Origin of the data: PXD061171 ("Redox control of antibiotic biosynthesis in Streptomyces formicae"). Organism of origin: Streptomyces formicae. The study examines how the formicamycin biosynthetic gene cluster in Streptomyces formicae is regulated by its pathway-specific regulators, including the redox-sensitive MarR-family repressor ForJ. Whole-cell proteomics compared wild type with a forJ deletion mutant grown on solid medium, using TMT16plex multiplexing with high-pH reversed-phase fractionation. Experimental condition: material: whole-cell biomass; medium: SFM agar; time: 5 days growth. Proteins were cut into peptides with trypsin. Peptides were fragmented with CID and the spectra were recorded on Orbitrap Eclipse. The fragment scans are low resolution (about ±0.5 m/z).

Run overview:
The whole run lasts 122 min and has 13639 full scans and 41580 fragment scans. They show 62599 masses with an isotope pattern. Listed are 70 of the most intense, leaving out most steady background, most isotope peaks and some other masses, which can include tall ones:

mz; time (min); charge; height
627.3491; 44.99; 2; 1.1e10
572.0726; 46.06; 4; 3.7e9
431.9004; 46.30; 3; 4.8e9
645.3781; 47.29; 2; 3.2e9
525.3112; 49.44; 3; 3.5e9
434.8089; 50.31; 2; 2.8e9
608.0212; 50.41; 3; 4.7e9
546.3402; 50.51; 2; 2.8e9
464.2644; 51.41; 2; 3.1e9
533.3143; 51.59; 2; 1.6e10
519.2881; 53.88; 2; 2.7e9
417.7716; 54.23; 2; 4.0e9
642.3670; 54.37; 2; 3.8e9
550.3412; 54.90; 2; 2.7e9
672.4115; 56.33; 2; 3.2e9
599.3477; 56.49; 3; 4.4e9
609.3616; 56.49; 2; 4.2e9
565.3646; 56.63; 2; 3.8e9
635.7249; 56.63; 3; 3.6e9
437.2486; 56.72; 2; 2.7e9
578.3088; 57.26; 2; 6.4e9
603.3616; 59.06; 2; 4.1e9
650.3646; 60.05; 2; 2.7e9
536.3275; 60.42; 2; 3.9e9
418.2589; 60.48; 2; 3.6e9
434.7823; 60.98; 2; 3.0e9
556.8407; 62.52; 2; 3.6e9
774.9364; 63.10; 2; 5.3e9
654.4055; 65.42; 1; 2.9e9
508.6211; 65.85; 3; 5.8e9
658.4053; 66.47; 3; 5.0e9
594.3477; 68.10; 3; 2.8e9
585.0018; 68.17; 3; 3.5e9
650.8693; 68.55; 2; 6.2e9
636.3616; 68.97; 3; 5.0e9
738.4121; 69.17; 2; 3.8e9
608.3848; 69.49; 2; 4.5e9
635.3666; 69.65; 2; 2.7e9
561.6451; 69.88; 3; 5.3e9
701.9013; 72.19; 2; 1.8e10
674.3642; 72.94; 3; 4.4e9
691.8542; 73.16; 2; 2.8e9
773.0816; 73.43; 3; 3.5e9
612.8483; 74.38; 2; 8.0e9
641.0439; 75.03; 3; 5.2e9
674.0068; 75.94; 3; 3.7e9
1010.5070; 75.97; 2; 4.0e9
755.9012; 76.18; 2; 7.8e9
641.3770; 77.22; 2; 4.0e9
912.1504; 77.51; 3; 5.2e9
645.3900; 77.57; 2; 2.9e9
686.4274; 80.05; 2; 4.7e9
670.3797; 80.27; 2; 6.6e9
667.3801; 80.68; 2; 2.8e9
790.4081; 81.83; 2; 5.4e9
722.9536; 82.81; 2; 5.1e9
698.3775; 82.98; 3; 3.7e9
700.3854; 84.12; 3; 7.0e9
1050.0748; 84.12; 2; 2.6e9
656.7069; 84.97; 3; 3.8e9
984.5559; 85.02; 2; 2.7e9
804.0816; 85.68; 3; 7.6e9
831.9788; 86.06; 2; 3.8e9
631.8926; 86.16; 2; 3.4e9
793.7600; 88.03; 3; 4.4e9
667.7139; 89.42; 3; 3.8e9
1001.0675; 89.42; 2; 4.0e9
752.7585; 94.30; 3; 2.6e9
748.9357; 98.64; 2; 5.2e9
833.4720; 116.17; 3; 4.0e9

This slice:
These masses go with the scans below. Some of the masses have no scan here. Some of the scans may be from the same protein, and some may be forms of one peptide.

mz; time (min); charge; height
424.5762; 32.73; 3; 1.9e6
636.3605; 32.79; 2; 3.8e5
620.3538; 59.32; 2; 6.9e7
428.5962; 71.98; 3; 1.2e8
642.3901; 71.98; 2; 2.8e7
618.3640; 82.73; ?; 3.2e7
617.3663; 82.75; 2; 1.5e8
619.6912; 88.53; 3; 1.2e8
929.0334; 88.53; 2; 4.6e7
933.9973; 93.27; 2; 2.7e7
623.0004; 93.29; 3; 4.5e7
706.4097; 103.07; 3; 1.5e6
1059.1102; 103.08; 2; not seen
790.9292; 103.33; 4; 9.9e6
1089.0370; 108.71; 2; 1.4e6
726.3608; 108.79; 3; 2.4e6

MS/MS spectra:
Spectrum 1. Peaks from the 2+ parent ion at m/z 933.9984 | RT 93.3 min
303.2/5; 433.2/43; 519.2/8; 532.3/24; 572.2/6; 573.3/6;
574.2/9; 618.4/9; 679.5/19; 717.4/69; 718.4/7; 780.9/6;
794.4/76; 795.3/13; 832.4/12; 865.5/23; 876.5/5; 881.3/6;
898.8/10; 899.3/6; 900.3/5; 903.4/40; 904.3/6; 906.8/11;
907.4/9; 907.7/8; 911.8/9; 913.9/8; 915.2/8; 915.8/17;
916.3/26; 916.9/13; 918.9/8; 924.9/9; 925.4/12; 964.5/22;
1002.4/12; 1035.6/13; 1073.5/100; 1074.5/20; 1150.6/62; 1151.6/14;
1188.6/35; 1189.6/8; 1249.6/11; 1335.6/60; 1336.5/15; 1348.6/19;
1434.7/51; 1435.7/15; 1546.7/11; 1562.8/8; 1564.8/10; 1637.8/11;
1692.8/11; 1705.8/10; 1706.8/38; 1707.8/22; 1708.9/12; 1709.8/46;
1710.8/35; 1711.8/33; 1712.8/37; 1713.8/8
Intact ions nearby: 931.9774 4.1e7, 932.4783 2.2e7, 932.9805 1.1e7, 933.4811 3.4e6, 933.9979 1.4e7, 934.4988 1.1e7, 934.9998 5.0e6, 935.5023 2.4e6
Identified fragments: 303.2 y3; 433.2 b1; 519.2 y5; 532.3 b2; 618.4 y6; 679.5 b3; 717.4 y7; 718.4 y7 M+1; 794.4 b4; 795.3 b4 M+1; 832.4 y8; 865.5 b5; 903.4 y9; 904.3 y9 M+1; 924.9 parent-H2O²⁺; 964.5 b6; 1002.4 y10; 1035.6 b7; 1073.5 y11; 1074.5 y11 M+1; 1150.6 b8; 1151.6 b8 M+1; 1188.6 y12; 1189.6 y12 M+1; 1249.6 b9; 1335.6 y13; 1336.5 y13 M+1; 1348.6 b10; 1434.7 y14; 1546.7 b12-H2O; 1564.8 b12; 1692.8 b14
What it could be:
* [+304.2071]-QVFDAVADVVSEGAR | 99%
Protein: Exodeoxyribonuclease 7 large subunit (xseA, A0A291QFH6)

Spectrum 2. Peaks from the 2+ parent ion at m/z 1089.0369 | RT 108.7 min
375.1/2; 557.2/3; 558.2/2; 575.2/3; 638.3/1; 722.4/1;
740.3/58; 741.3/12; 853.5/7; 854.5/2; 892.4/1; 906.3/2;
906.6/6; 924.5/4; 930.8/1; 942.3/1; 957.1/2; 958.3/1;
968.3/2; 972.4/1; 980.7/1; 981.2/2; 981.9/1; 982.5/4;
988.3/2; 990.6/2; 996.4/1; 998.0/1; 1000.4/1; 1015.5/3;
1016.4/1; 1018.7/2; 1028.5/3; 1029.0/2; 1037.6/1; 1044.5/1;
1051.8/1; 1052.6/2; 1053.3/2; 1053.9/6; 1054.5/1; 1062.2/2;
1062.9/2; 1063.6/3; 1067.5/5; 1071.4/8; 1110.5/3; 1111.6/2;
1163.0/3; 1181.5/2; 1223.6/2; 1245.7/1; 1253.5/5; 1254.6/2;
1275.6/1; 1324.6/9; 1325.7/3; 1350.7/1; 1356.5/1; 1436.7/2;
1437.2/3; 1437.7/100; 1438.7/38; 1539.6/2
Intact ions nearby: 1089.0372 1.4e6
Identified fragments: 740.3 y6; 741.3 y6 M+1; 853.5 y7; 854.5 y7 M+1; 924.5 y8; 1067.5 b7; 1110.5 y9; 1111.6 y9 M+1; 1181.5 y10; 1253.5 b8; 1254.6 b8 M+1; 1324.6 b9; 1325.7 b9 M+1; 1437.7 b10; 1438.7 b10 M+1; 1539.6 y13
What it could be:
* [+304.2071]-ADFPC[+57.0215]TAWAIPNYSLF | 90%
Protein: Radical SAM protein required for addition of adenosine to hopane skeleton, HpnH (KY5_7139, A0A291QKV4)

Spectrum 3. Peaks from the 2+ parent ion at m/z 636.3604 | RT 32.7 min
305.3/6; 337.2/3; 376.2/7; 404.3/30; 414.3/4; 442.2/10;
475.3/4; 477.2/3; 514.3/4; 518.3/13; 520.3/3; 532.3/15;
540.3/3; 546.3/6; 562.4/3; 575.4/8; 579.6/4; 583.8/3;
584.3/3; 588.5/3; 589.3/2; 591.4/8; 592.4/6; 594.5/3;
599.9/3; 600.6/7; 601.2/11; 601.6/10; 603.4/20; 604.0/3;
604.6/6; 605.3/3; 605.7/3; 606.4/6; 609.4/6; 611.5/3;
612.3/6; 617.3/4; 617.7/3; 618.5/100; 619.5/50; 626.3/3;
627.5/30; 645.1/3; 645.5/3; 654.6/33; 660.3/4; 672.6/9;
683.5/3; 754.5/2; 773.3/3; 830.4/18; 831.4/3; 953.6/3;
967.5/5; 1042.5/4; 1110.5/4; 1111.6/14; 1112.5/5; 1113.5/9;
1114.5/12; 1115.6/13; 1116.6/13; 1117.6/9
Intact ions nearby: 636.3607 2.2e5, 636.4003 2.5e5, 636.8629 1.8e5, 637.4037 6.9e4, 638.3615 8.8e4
Identified fragments: 414.3 a1; 442.2 b1; 518.3 y5; 584.3 a3; 612.3 b3; 627.5 parent-H2O²⁺; 660.3 y7; 683.5 b4; 754.5 b5; 773.3 y8; 830.4 y9; 831.4 y9 M+1; 953.6 b7
What it could be:
* [+304.2071]-HGLAAQASGR | 90%
Protein: Cys-tRNA(Pro) deacylase YbaK (KY5_6384c, A0A291QIJ1)

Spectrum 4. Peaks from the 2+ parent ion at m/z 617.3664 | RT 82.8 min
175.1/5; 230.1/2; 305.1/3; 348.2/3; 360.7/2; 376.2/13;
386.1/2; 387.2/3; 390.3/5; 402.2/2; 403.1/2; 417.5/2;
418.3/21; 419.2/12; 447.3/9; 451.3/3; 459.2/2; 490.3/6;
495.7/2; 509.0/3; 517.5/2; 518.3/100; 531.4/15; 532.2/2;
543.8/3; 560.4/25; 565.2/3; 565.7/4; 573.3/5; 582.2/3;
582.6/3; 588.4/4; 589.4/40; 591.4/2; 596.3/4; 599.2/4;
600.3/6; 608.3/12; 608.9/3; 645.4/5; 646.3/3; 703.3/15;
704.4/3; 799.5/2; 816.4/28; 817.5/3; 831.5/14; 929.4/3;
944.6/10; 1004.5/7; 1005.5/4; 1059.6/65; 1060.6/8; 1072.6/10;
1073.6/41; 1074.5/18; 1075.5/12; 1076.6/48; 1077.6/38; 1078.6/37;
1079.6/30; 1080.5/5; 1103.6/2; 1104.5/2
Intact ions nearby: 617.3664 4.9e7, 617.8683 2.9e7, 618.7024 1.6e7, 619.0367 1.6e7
Identified fragments: 175.1 y1; 386.1 y3-NH3; 390.3 a1; 418.3 b1; 531.4 b2; 532.2 b2 M+1; 560.4 a3; 588.4 b3; 589.4 y4; 608.3 parent-H2O²⁺; 645.4 b4; 703.3 y6; 704.4 y6 M+1; 816.4 y7; 817.5 y7 M+1; 831.5 b5; 944.6 b6; 1059.6 b7; 1060.6 b7 M+1
What it could be:
* [+304.2071]-LIGGWIDR | 99%
Protein: Exodeoxyribonuclease 7 large subunit (xseA, A0A291QFH6)

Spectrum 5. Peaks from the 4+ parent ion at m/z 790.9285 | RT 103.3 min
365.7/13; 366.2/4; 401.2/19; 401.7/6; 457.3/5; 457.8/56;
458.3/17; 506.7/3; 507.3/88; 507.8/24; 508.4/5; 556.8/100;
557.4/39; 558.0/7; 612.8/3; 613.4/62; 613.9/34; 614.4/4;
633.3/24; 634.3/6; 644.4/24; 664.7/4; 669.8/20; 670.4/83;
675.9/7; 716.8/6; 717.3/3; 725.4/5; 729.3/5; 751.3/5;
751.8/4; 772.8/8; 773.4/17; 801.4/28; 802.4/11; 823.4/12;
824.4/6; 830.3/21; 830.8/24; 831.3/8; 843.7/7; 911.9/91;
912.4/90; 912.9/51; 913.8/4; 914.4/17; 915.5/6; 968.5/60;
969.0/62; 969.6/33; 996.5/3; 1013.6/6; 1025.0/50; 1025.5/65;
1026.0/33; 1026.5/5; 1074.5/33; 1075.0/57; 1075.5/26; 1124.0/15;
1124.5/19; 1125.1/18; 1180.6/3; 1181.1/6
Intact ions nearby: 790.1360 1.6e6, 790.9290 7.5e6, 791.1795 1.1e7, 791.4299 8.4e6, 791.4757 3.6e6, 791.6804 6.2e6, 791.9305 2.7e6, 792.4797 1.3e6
Identified fragments: 365.7 b5²⁺; 401.2 b6²⁺; 633.3 b4; 634.3 b4 M+1; 729.3 y13²⁺; 772.8 y14²⁺; 801.4 b6; 802.4 b6 M+1; 823.4 y7; 824.4 y7 M+1; 830.8 y15²⁺; 911.9 y16²⁺; 914.4 b7; 915.5 b7 M+1; 968.5 y17²⁺; 1013.6 b8; 1025.5 y18²⁺; 1075.0 y19²⁺; 1124.5 y20²⁺; 1180.6 y21²⁺
What it could be:
* [+304.2071]-AAADPALVVLLYDSEVVAHVPVEAHDR | 99%
Protein: 5-formyltetrahydrofolate cyclo-ligase (KY5_3384, A0A291Q9V0)

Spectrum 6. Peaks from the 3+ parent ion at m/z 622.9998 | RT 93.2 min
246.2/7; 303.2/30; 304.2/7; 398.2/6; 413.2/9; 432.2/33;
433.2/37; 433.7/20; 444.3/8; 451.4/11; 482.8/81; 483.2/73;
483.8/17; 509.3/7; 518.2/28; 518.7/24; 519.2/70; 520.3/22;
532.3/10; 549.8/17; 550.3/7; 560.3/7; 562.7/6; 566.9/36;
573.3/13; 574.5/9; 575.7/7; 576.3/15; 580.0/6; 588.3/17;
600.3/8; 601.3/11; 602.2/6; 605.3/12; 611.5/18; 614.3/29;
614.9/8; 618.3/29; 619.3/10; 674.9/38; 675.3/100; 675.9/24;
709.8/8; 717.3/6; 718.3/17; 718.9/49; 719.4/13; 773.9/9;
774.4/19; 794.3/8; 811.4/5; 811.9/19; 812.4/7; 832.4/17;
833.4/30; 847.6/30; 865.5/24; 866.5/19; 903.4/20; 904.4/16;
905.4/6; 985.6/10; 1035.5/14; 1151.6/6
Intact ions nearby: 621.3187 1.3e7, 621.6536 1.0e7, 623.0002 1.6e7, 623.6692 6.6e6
Same neutral mass as scan 1, in a different charge state and at about the same time. Shared peaks include that scan's b5, b7, y3, y5, y6, y7, y8 and y9.
Identified fragments: 246.2 y2; 303.2 y3; 432.2 y4; 433.2 b1; 482.8 b6²⁺; 509.3 b7-H2O²⁺; 518.2 b7²⁺; 519.2 y5; 520.3 y5 M+1; 532.3 b2; 566.9 b8-H2O²⁺; 600.3 y6-H2O; 601.3 y6-NH3; 618.3 y6; 619.3 y6 M+1; 675.3 b10²⁺; 717.3 y7; 718.9 b11²⁺; 773.9 b12-H2O²⁺; 794.3 b4; 811.9 b13²⁺; 832.4 y8; 865.5 b5; 903.4 y9; 1035.5 b7
What it could be:
* [+304.2071]-QVFDAVADVVSEGAR | 99%
Protein: Exodeoxyribonuclease 7 large subunit (xseA, A0A291QFH6)

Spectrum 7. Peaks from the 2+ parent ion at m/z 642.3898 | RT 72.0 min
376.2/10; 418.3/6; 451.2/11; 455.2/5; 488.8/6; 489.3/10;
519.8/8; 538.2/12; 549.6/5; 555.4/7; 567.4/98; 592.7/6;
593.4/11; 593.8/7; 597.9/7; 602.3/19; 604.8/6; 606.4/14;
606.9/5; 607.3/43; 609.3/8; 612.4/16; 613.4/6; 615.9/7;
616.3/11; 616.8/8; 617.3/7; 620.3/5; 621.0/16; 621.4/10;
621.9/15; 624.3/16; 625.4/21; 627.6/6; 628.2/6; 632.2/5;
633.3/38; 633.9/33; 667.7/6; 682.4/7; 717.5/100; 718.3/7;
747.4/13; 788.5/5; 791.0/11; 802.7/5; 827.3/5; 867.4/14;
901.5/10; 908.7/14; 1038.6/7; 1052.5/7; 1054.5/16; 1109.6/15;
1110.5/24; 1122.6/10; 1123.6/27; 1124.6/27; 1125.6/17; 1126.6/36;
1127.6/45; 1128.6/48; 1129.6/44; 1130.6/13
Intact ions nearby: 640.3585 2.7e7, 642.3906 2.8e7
Identified fragments: 376.2 b1; 489.3 b2; 567.4 y5; 602.3 b3; 633.3 parent-H2O²⁺; 682.4 y6; 717.5 b4; 718.3 b4 M+1; 788.5 b5; 901.5 b6; 908.7 y8; 1038.6 b7; 1109.6 b8
What it could be:
* [+304.2071]-ALLDALHAR | 99%
Protein: 5-formyltetrahydrofolate cyclo-ligase (KY5_3384, A0A291Q9V0)

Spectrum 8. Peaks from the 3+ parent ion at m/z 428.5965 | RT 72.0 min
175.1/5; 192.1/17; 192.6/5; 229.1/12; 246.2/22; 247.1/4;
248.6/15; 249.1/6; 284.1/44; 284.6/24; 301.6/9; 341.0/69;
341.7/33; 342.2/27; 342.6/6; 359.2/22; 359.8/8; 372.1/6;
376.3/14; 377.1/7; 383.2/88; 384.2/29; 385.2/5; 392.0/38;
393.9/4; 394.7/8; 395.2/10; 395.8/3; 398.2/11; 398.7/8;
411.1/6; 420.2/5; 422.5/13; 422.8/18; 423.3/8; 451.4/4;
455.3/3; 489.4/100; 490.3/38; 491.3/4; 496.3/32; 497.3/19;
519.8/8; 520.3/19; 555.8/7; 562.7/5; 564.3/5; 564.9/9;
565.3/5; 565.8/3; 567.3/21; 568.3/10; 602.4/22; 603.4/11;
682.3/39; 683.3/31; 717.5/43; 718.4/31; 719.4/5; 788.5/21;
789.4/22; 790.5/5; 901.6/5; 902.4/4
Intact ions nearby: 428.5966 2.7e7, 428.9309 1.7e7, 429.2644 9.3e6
Same neutral mass as scan 7, in a different charge state and at about the same time. Shared peaks include scan 7's b1, b2, b3, b4, b5, b6, y5 and y6.
Identified fragments: 175.1 y1; 192.1 y3²⁺; 229.1 y2-NH3; 246.2 y2; 248.6 y4²⁺; 284.1 y5²⁺; 341.7 y6²⁺; 359.2 b4²⁺; 376.3 b1; 383.2 y3; 384.2 y3 M+1; 395.2 b5²⁺; 398.2 y7²⁺; 422.8 parent-H2O³⁺; 451.4 b6²⁺; 489.4 b2; 490.3 b2 M+1; 496.3 y4; 520.3 b7²⁺; 567.3 y5; 568.3 y5 M+1; 602.4 b3; 603.4 b3 M+1; 682.3 y6; 717.5 b4; 788.5 b5; 901.6 b6
What it could be:
* [+304.2071]-ALLDALHAR | 99%
Protein: 5-formyltetrahydrofolate cyclo-ligase (KY5_3384, A0A291Q9V0)

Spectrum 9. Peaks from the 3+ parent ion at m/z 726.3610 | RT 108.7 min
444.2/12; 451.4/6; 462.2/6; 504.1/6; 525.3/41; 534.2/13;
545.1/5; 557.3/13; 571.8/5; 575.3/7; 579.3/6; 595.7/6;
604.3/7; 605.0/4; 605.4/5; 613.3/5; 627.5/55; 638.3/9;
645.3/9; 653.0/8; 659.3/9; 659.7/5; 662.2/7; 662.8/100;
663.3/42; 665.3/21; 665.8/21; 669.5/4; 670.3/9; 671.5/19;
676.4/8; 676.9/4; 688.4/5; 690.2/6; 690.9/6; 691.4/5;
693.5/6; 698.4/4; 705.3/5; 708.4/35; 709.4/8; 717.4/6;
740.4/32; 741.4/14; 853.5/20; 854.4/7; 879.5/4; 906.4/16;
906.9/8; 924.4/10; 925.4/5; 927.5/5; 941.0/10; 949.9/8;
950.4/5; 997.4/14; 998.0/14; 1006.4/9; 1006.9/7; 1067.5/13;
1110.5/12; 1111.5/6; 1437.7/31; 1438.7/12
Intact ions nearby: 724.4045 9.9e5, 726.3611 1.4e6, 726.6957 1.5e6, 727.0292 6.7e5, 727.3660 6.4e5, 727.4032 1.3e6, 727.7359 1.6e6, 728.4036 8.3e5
The same neutral mass as scan 2, at another charge and at about the same time. The peaks in common include scan 2's b7, b10, y6, y7, y8 and y9.
Identified fragments: 534.2 b7²⁺; 627.5 b8²⁺; 638.3 b3; 662.8 b9²⁺; 717.4 b4-H2O; 740.4 y6; 741.4 y6 M+1; 853.5 y7; 854.4 y7 M+1; 906.4 b13²⁺; 924.4 y8; 925.4 y8 M+1; 941.0 b14-H2O²⁺; 949.9 b14²⁺; 997.4 b15-H2O²⁺; 1006.4 b15²⁺; 1067.5 b7; 1110.5 y9; 1111.5 y9 M+1; 1437.7 b10; 1438.7 b10 M+1
What it could be:
* [+304.2071]-ADFPC[+57.0215]TAWAIPNYSLF | 90%
Protein: Radical SAM protein required for addition of adenosine to hopane skeleton, HpnH (KY5_7139, A0A291QKV4)

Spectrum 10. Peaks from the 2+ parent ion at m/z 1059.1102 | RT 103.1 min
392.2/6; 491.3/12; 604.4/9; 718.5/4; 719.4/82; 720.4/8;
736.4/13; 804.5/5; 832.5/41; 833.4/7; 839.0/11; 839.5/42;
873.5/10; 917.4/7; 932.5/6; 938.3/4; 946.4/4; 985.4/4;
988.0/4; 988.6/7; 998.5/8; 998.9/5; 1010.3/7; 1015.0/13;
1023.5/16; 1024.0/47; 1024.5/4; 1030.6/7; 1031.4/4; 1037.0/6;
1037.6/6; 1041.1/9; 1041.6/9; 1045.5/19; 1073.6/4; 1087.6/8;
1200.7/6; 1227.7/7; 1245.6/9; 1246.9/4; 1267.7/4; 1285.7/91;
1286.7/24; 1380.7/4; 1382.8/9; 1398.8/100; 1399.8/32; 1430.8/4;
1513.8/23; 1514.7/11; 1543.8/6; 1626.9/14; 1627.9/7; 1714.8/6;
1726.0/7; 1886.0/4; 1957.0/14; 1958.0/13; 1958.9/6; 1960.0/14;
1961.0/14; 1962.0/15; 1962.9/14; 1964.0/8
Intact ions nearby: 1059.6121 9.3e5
Identified fragments: 392.2 b1; 491.3 b2; 604.4 b3; 719.4 b4; 720.4 b4 M+1; 804.5 a5; 832.5 b5; 833.4 b5 M+1; 917.4 y9; 1087.6 b8 or y11; 1200.7 b9; 1267.7 y13-H2O; 1285.7 y13; 1286.7 y13 M+1; 1380.7 y14-H2O; 1398.8 y14; 1399.8 y14 M+1; 1430.8 b11; 1513.8 y15; 1514.7 y15 M+1; 1543.8 b12; 1626.9 y16; 1627.9 y16 M+1; 1726.0 y17; 1886.0 b16
What it could be:
* [+304.2071]-SVLDLPTGLTELSAAIGR | 99%
Protein: Cys-tRNA(Pro) deacylase YbaK (KY5_6384c, A0A291QIJ1)

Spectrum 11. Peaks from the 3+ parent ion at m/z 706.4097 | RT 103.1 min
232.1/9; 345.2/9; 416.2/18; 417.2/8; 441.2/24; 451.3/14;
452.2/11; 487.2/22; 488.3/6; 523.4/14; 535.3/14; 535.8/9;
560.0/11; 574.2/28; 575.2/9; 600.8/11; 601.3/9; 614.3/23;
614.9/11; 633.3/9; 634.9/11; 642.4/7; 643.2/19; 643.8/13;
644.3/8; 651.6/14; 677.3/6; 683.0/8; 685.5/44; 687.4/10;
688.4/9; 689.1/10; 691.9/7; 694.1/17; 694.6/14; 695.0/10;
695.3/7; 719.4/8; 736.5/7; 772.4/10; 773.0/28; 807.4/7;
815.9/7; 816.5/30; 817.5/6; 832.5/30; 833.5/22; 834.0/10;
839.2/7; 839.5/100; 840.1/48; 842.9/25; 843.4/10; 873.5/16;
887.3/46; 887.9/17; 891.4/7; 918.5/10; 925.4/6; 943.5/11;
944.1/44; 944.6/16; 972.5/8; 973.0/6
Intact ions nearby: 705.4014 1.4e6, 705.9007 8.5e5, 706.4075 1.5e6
Identified fragments: 232.1 y2; 345.2 y3; 416.2 y4; 487.2 y5; 488.3 y5 M+1; 574.2 y6; 575.2 y6 M+1; 600.8 b9²⁺; 642.4 b10-H2O²⁺; 643.8 y13²⁺; 651.6 b10²⁺; 687.4 y7; 719.4 b4; 772.4 b12²⁺; 815.9 b13²⁺; 816.5 y8; 817.5 y8 M+1; 832.5 b5; 887.3 b15²⁺; 943.5 b16²⁺
What it could be:
* [+304.2071]-SVLDLPTGLTELSAAIGR | 99%
Protein: Cys-tRNA(Pro) deacylase YbaK (KY5_6384c, A0A291QIJ1)

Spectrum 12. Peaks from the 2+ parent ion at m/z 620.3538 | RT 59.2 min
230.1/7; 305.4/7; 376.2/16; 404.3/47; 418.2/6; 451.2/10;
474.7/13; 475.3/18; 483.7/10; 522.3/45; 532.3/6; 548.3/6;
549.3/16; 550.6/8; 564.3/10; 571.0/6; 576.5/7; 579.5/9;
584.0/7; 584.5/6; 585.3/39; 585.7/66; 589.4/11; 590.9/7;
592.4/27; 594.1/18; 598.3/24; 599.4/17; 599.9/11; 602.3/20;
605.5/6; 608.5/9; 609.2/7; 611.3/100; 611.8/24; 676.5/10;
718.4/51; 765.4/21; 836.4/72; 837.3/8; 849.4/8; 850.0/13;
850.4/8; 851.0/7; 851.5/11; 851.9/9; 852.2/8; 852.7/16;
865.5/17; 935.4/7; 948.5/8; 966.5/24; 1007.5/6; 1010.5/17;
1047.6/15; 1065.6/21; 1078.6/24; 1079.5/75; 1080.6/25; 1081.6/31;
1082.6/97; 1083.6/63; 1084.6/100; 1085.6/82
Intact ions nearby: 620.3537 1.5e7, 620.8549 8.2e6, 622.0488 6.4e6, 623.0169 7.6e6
Identified fragments: 376.2 a1; 404.3 b1; 475.3 b2; 522.3 y4; 532.3 b3; 589.4 b4; 611.3 parent-H2O²⁺; 718.4 b5; 765.4 y7; 836.4 y8; 837.3 y8 M+1; 865.5 b6; 948.5 b7-H2O; 966.5 b7; 1047.6 b8-H2O; 1065.6 b8
What it could be:
* [+304.2071]-VAGGEFTVR | 99%
Protein: Exodeoxyribonuclease 7 large subunit (xseA, A0A291QFH6)

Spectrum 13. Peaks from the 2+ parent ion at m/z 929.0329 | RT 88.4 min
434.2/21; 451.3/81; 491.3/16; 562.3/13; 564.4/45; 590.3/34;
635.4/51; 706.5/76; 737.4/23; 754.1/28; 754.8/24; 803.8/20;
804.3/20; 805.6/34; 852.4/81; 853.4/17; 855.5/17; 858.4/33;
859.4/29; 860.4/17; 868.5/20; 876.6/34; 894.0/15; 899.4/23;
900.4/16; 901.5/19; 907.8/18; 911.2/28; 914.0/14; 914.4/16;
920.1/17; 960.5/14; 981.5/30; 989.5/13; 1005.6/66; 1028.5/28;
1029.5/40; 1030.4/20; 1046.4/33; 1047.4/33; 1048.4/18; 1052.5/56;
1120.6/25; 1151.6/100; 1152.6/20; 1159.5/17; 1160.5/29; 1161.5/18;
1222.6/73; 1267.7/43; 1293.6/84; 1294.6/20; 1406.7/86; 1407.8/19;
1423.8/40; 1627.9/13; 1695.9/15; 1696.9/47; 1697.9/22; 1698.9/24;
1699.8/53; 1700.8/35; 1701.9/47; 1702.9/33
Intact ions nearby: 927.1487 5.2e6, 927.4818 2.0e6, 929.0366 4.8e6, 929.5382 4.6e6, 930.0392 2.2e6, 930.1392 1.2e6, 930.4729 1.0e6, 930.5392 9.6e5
Identified fragments: 434.2 b1; 451.3 y1; 491.3 b2; 562.3 a3; 564.4 y2; 590.3 b3; 635.4 y3; 706.5 y4; 737.4 b4; 805.6 y5; 852.4 b5; 853.4 b5 M+1; 876.6 y6; 920.1 parent-H2O²⁺; 981.5 b6; 1005.6 y7; 1052.5 b7; 1120.6 y8; 1151.6 b8; 1152.6 b8 M+1; 1222.6 b9; 1267.7 y9; 1293.6 b10; 1294.6 b10 M+1; 1406.7 b11; 1407.8 b11 M+1; 1423.8 y11
What it could be:
* [+304.2071]-EGVFDEAVAAIK[+304.2071] | 99%
Protein: Radical SAM protein required for addition of adenosine to hopane skeleton, HpnH (KY5_7139, A0A291QKV4)

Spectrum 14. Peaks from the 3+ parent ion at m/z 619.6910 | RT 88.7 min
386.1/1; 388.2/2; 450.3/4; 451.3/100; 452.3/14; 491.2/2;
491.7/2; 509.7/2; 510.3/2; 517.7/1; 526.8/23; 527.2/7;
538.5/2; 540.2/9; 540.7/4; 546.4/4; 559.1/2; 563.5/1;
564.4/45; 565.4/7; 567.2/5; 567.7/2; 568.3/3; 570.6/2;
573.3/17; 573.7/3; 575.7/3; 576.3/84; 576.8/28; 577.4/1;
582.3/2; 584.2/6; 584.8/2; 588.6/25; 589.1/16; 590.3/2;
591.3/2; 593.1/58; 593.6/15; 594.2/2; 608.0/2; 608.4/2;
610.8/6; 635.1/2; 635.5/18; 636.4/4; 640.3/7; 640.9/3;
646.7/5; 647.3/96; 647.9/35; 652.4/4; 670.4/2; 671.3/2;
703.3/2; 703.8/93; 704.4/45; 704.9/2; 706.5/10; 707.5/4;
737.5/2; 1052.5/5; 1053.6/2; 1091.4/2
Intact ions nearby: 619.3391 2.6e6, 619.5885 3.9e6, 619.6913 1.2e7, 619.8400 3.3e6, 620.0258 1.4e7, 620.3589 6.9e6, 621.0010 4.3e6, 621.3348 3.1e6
Same neutral mass as scan 13, in a different charge state and at about the same time. The peaks in common include scan 13's b7, y1, y2, y3 and y4.
Identified fragments: 451.3 y1; 452.3 y1 M+1; 526.8 b7²⁺; 546.4 y2-H2O; 564.4 y2; 565.4 y2 M+1; 576.3 b8²⁺; 635.5 y3; 636.4 y3 M+1; 647.3 b10²⁺; 703.8 b11²⁺; 706.5 y4; 707.5 y4 M+1; 1052.5 b7; 1053.6 b7 M+1
What it could be:
* [+304.2071]-EGVFDEAVAAIK[+304.2071] | 99%
Protein: Radical SAM protein required for addition of adenosine to hopane skeleton, HpnH (KY5_7139, A0A291QKV4)

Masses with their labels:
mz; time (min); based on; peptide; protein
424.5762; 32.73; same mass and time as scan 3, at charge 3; [+304.2071]-HGLAAQASGR; Cys-tRNA(Pro) deacylase YbaK (A0A291QIJ1)
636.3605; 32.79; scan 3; [+304.2071]-HGLAAQASGR; Cys-tRNA(Pro) deacylase YbaK (A0A291QIJ1)
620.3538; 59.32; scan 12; [+304.2071]-VAGGEFTVR; xseA
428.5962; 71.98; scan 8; [+304.2071]-ALLDALHAR; 5-formyltetrahydrofolate cyclo-ligase (A0A291Q9V0)
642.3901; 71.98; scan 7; [+304.2071]-ALLDALHAR; 5-formyltetrahydrofolate cyclo-ligase (A0A291Q9V0)
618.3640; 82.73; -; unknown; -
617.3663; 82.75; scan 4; [+304.2071]-LIGGWIDR; xseA
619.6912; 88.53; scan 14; [+304.2071]-EGVFDEAVAAIK[+304.2071]; Radical SAM protein required for addition of adenosine to hopane skeleton, HpnH (A0A291QKV4)
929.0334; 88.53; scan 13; [+304.2071]-EGVFDEAVAAIK[+304.2071]; Radical SAM protein required for addition of adenosine to hopane skeleton, HpnH (A0A291QKV4)
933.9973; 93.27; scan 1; [+304.2071]-QVFDAVADVVSEGAR; xseA
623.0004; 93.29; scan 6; [+304.2071]-QVFDAVADVVSEGAR; xseA
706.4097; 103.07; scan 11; [+304.2071]-SVLDLPTGLTELSAAIGR; Cys-tRNA(Pro) deacylase YbaK (A0A291QIJ1)
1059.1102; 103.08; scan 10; [+304.2071]-SVLDLPTGLTELSAAIGR; Cys-tRNA(Pro) deacylase YbaK (A0A291QIJ1)
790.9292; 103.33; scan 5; [+304.2071]-AAADPALVVLLYDSEVVAHVPVEAHDR; 5-formyltetrahydrofolate cyclo-ligase (A0A291Q9V0)
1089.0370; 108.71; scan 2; [+304.2071]-ADFPC[+57.0215]TAWAIPNYSLF; Radical SAM protein required for addition of adenosine to hopane skeleton, HpnH (A0A291QKV4)
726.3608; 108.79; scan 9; [+304.2071]-ADFPC[+57.0215]TAWAIPNYSLF; Radical SAM protein required for addition of adenosine to hopane skeleton, HpnH (A0A291QKV4)

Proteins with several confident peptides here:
- Scans 1, 4, 6 and 12: 3 peptides of Exodeoxyribonuclease 7 large subunit (xseA, A0A291QFH6). These scans cover residues 19-26, 68-82 and 391-399 of its 405 residues.
- Scans 2, 9, 13 and 14: 2 peptides of Radical SAM protein required for addition of adenosine to hopane skeleton, HpnH (KY5_7139, A0A291QKV4). These scans cover residues 145-156 and 251-266 of its 340 residues.
- Scans 3, 10 and 11: 2 peptides of Cys-tRNA(Pro) deacylase YbaK (KY5_6384c, A0A291QIJ1). These scans cover residues 50-59 and 170-187 of its 333 residues.
- Scans 5, 7 and 8: 2 peptides of 5-formyltetrahydrofolate cyclo-ligase (KY5_3384, A0A291Q9V0). These scans cover residues 68-76 and 163-189 of its 204 residues.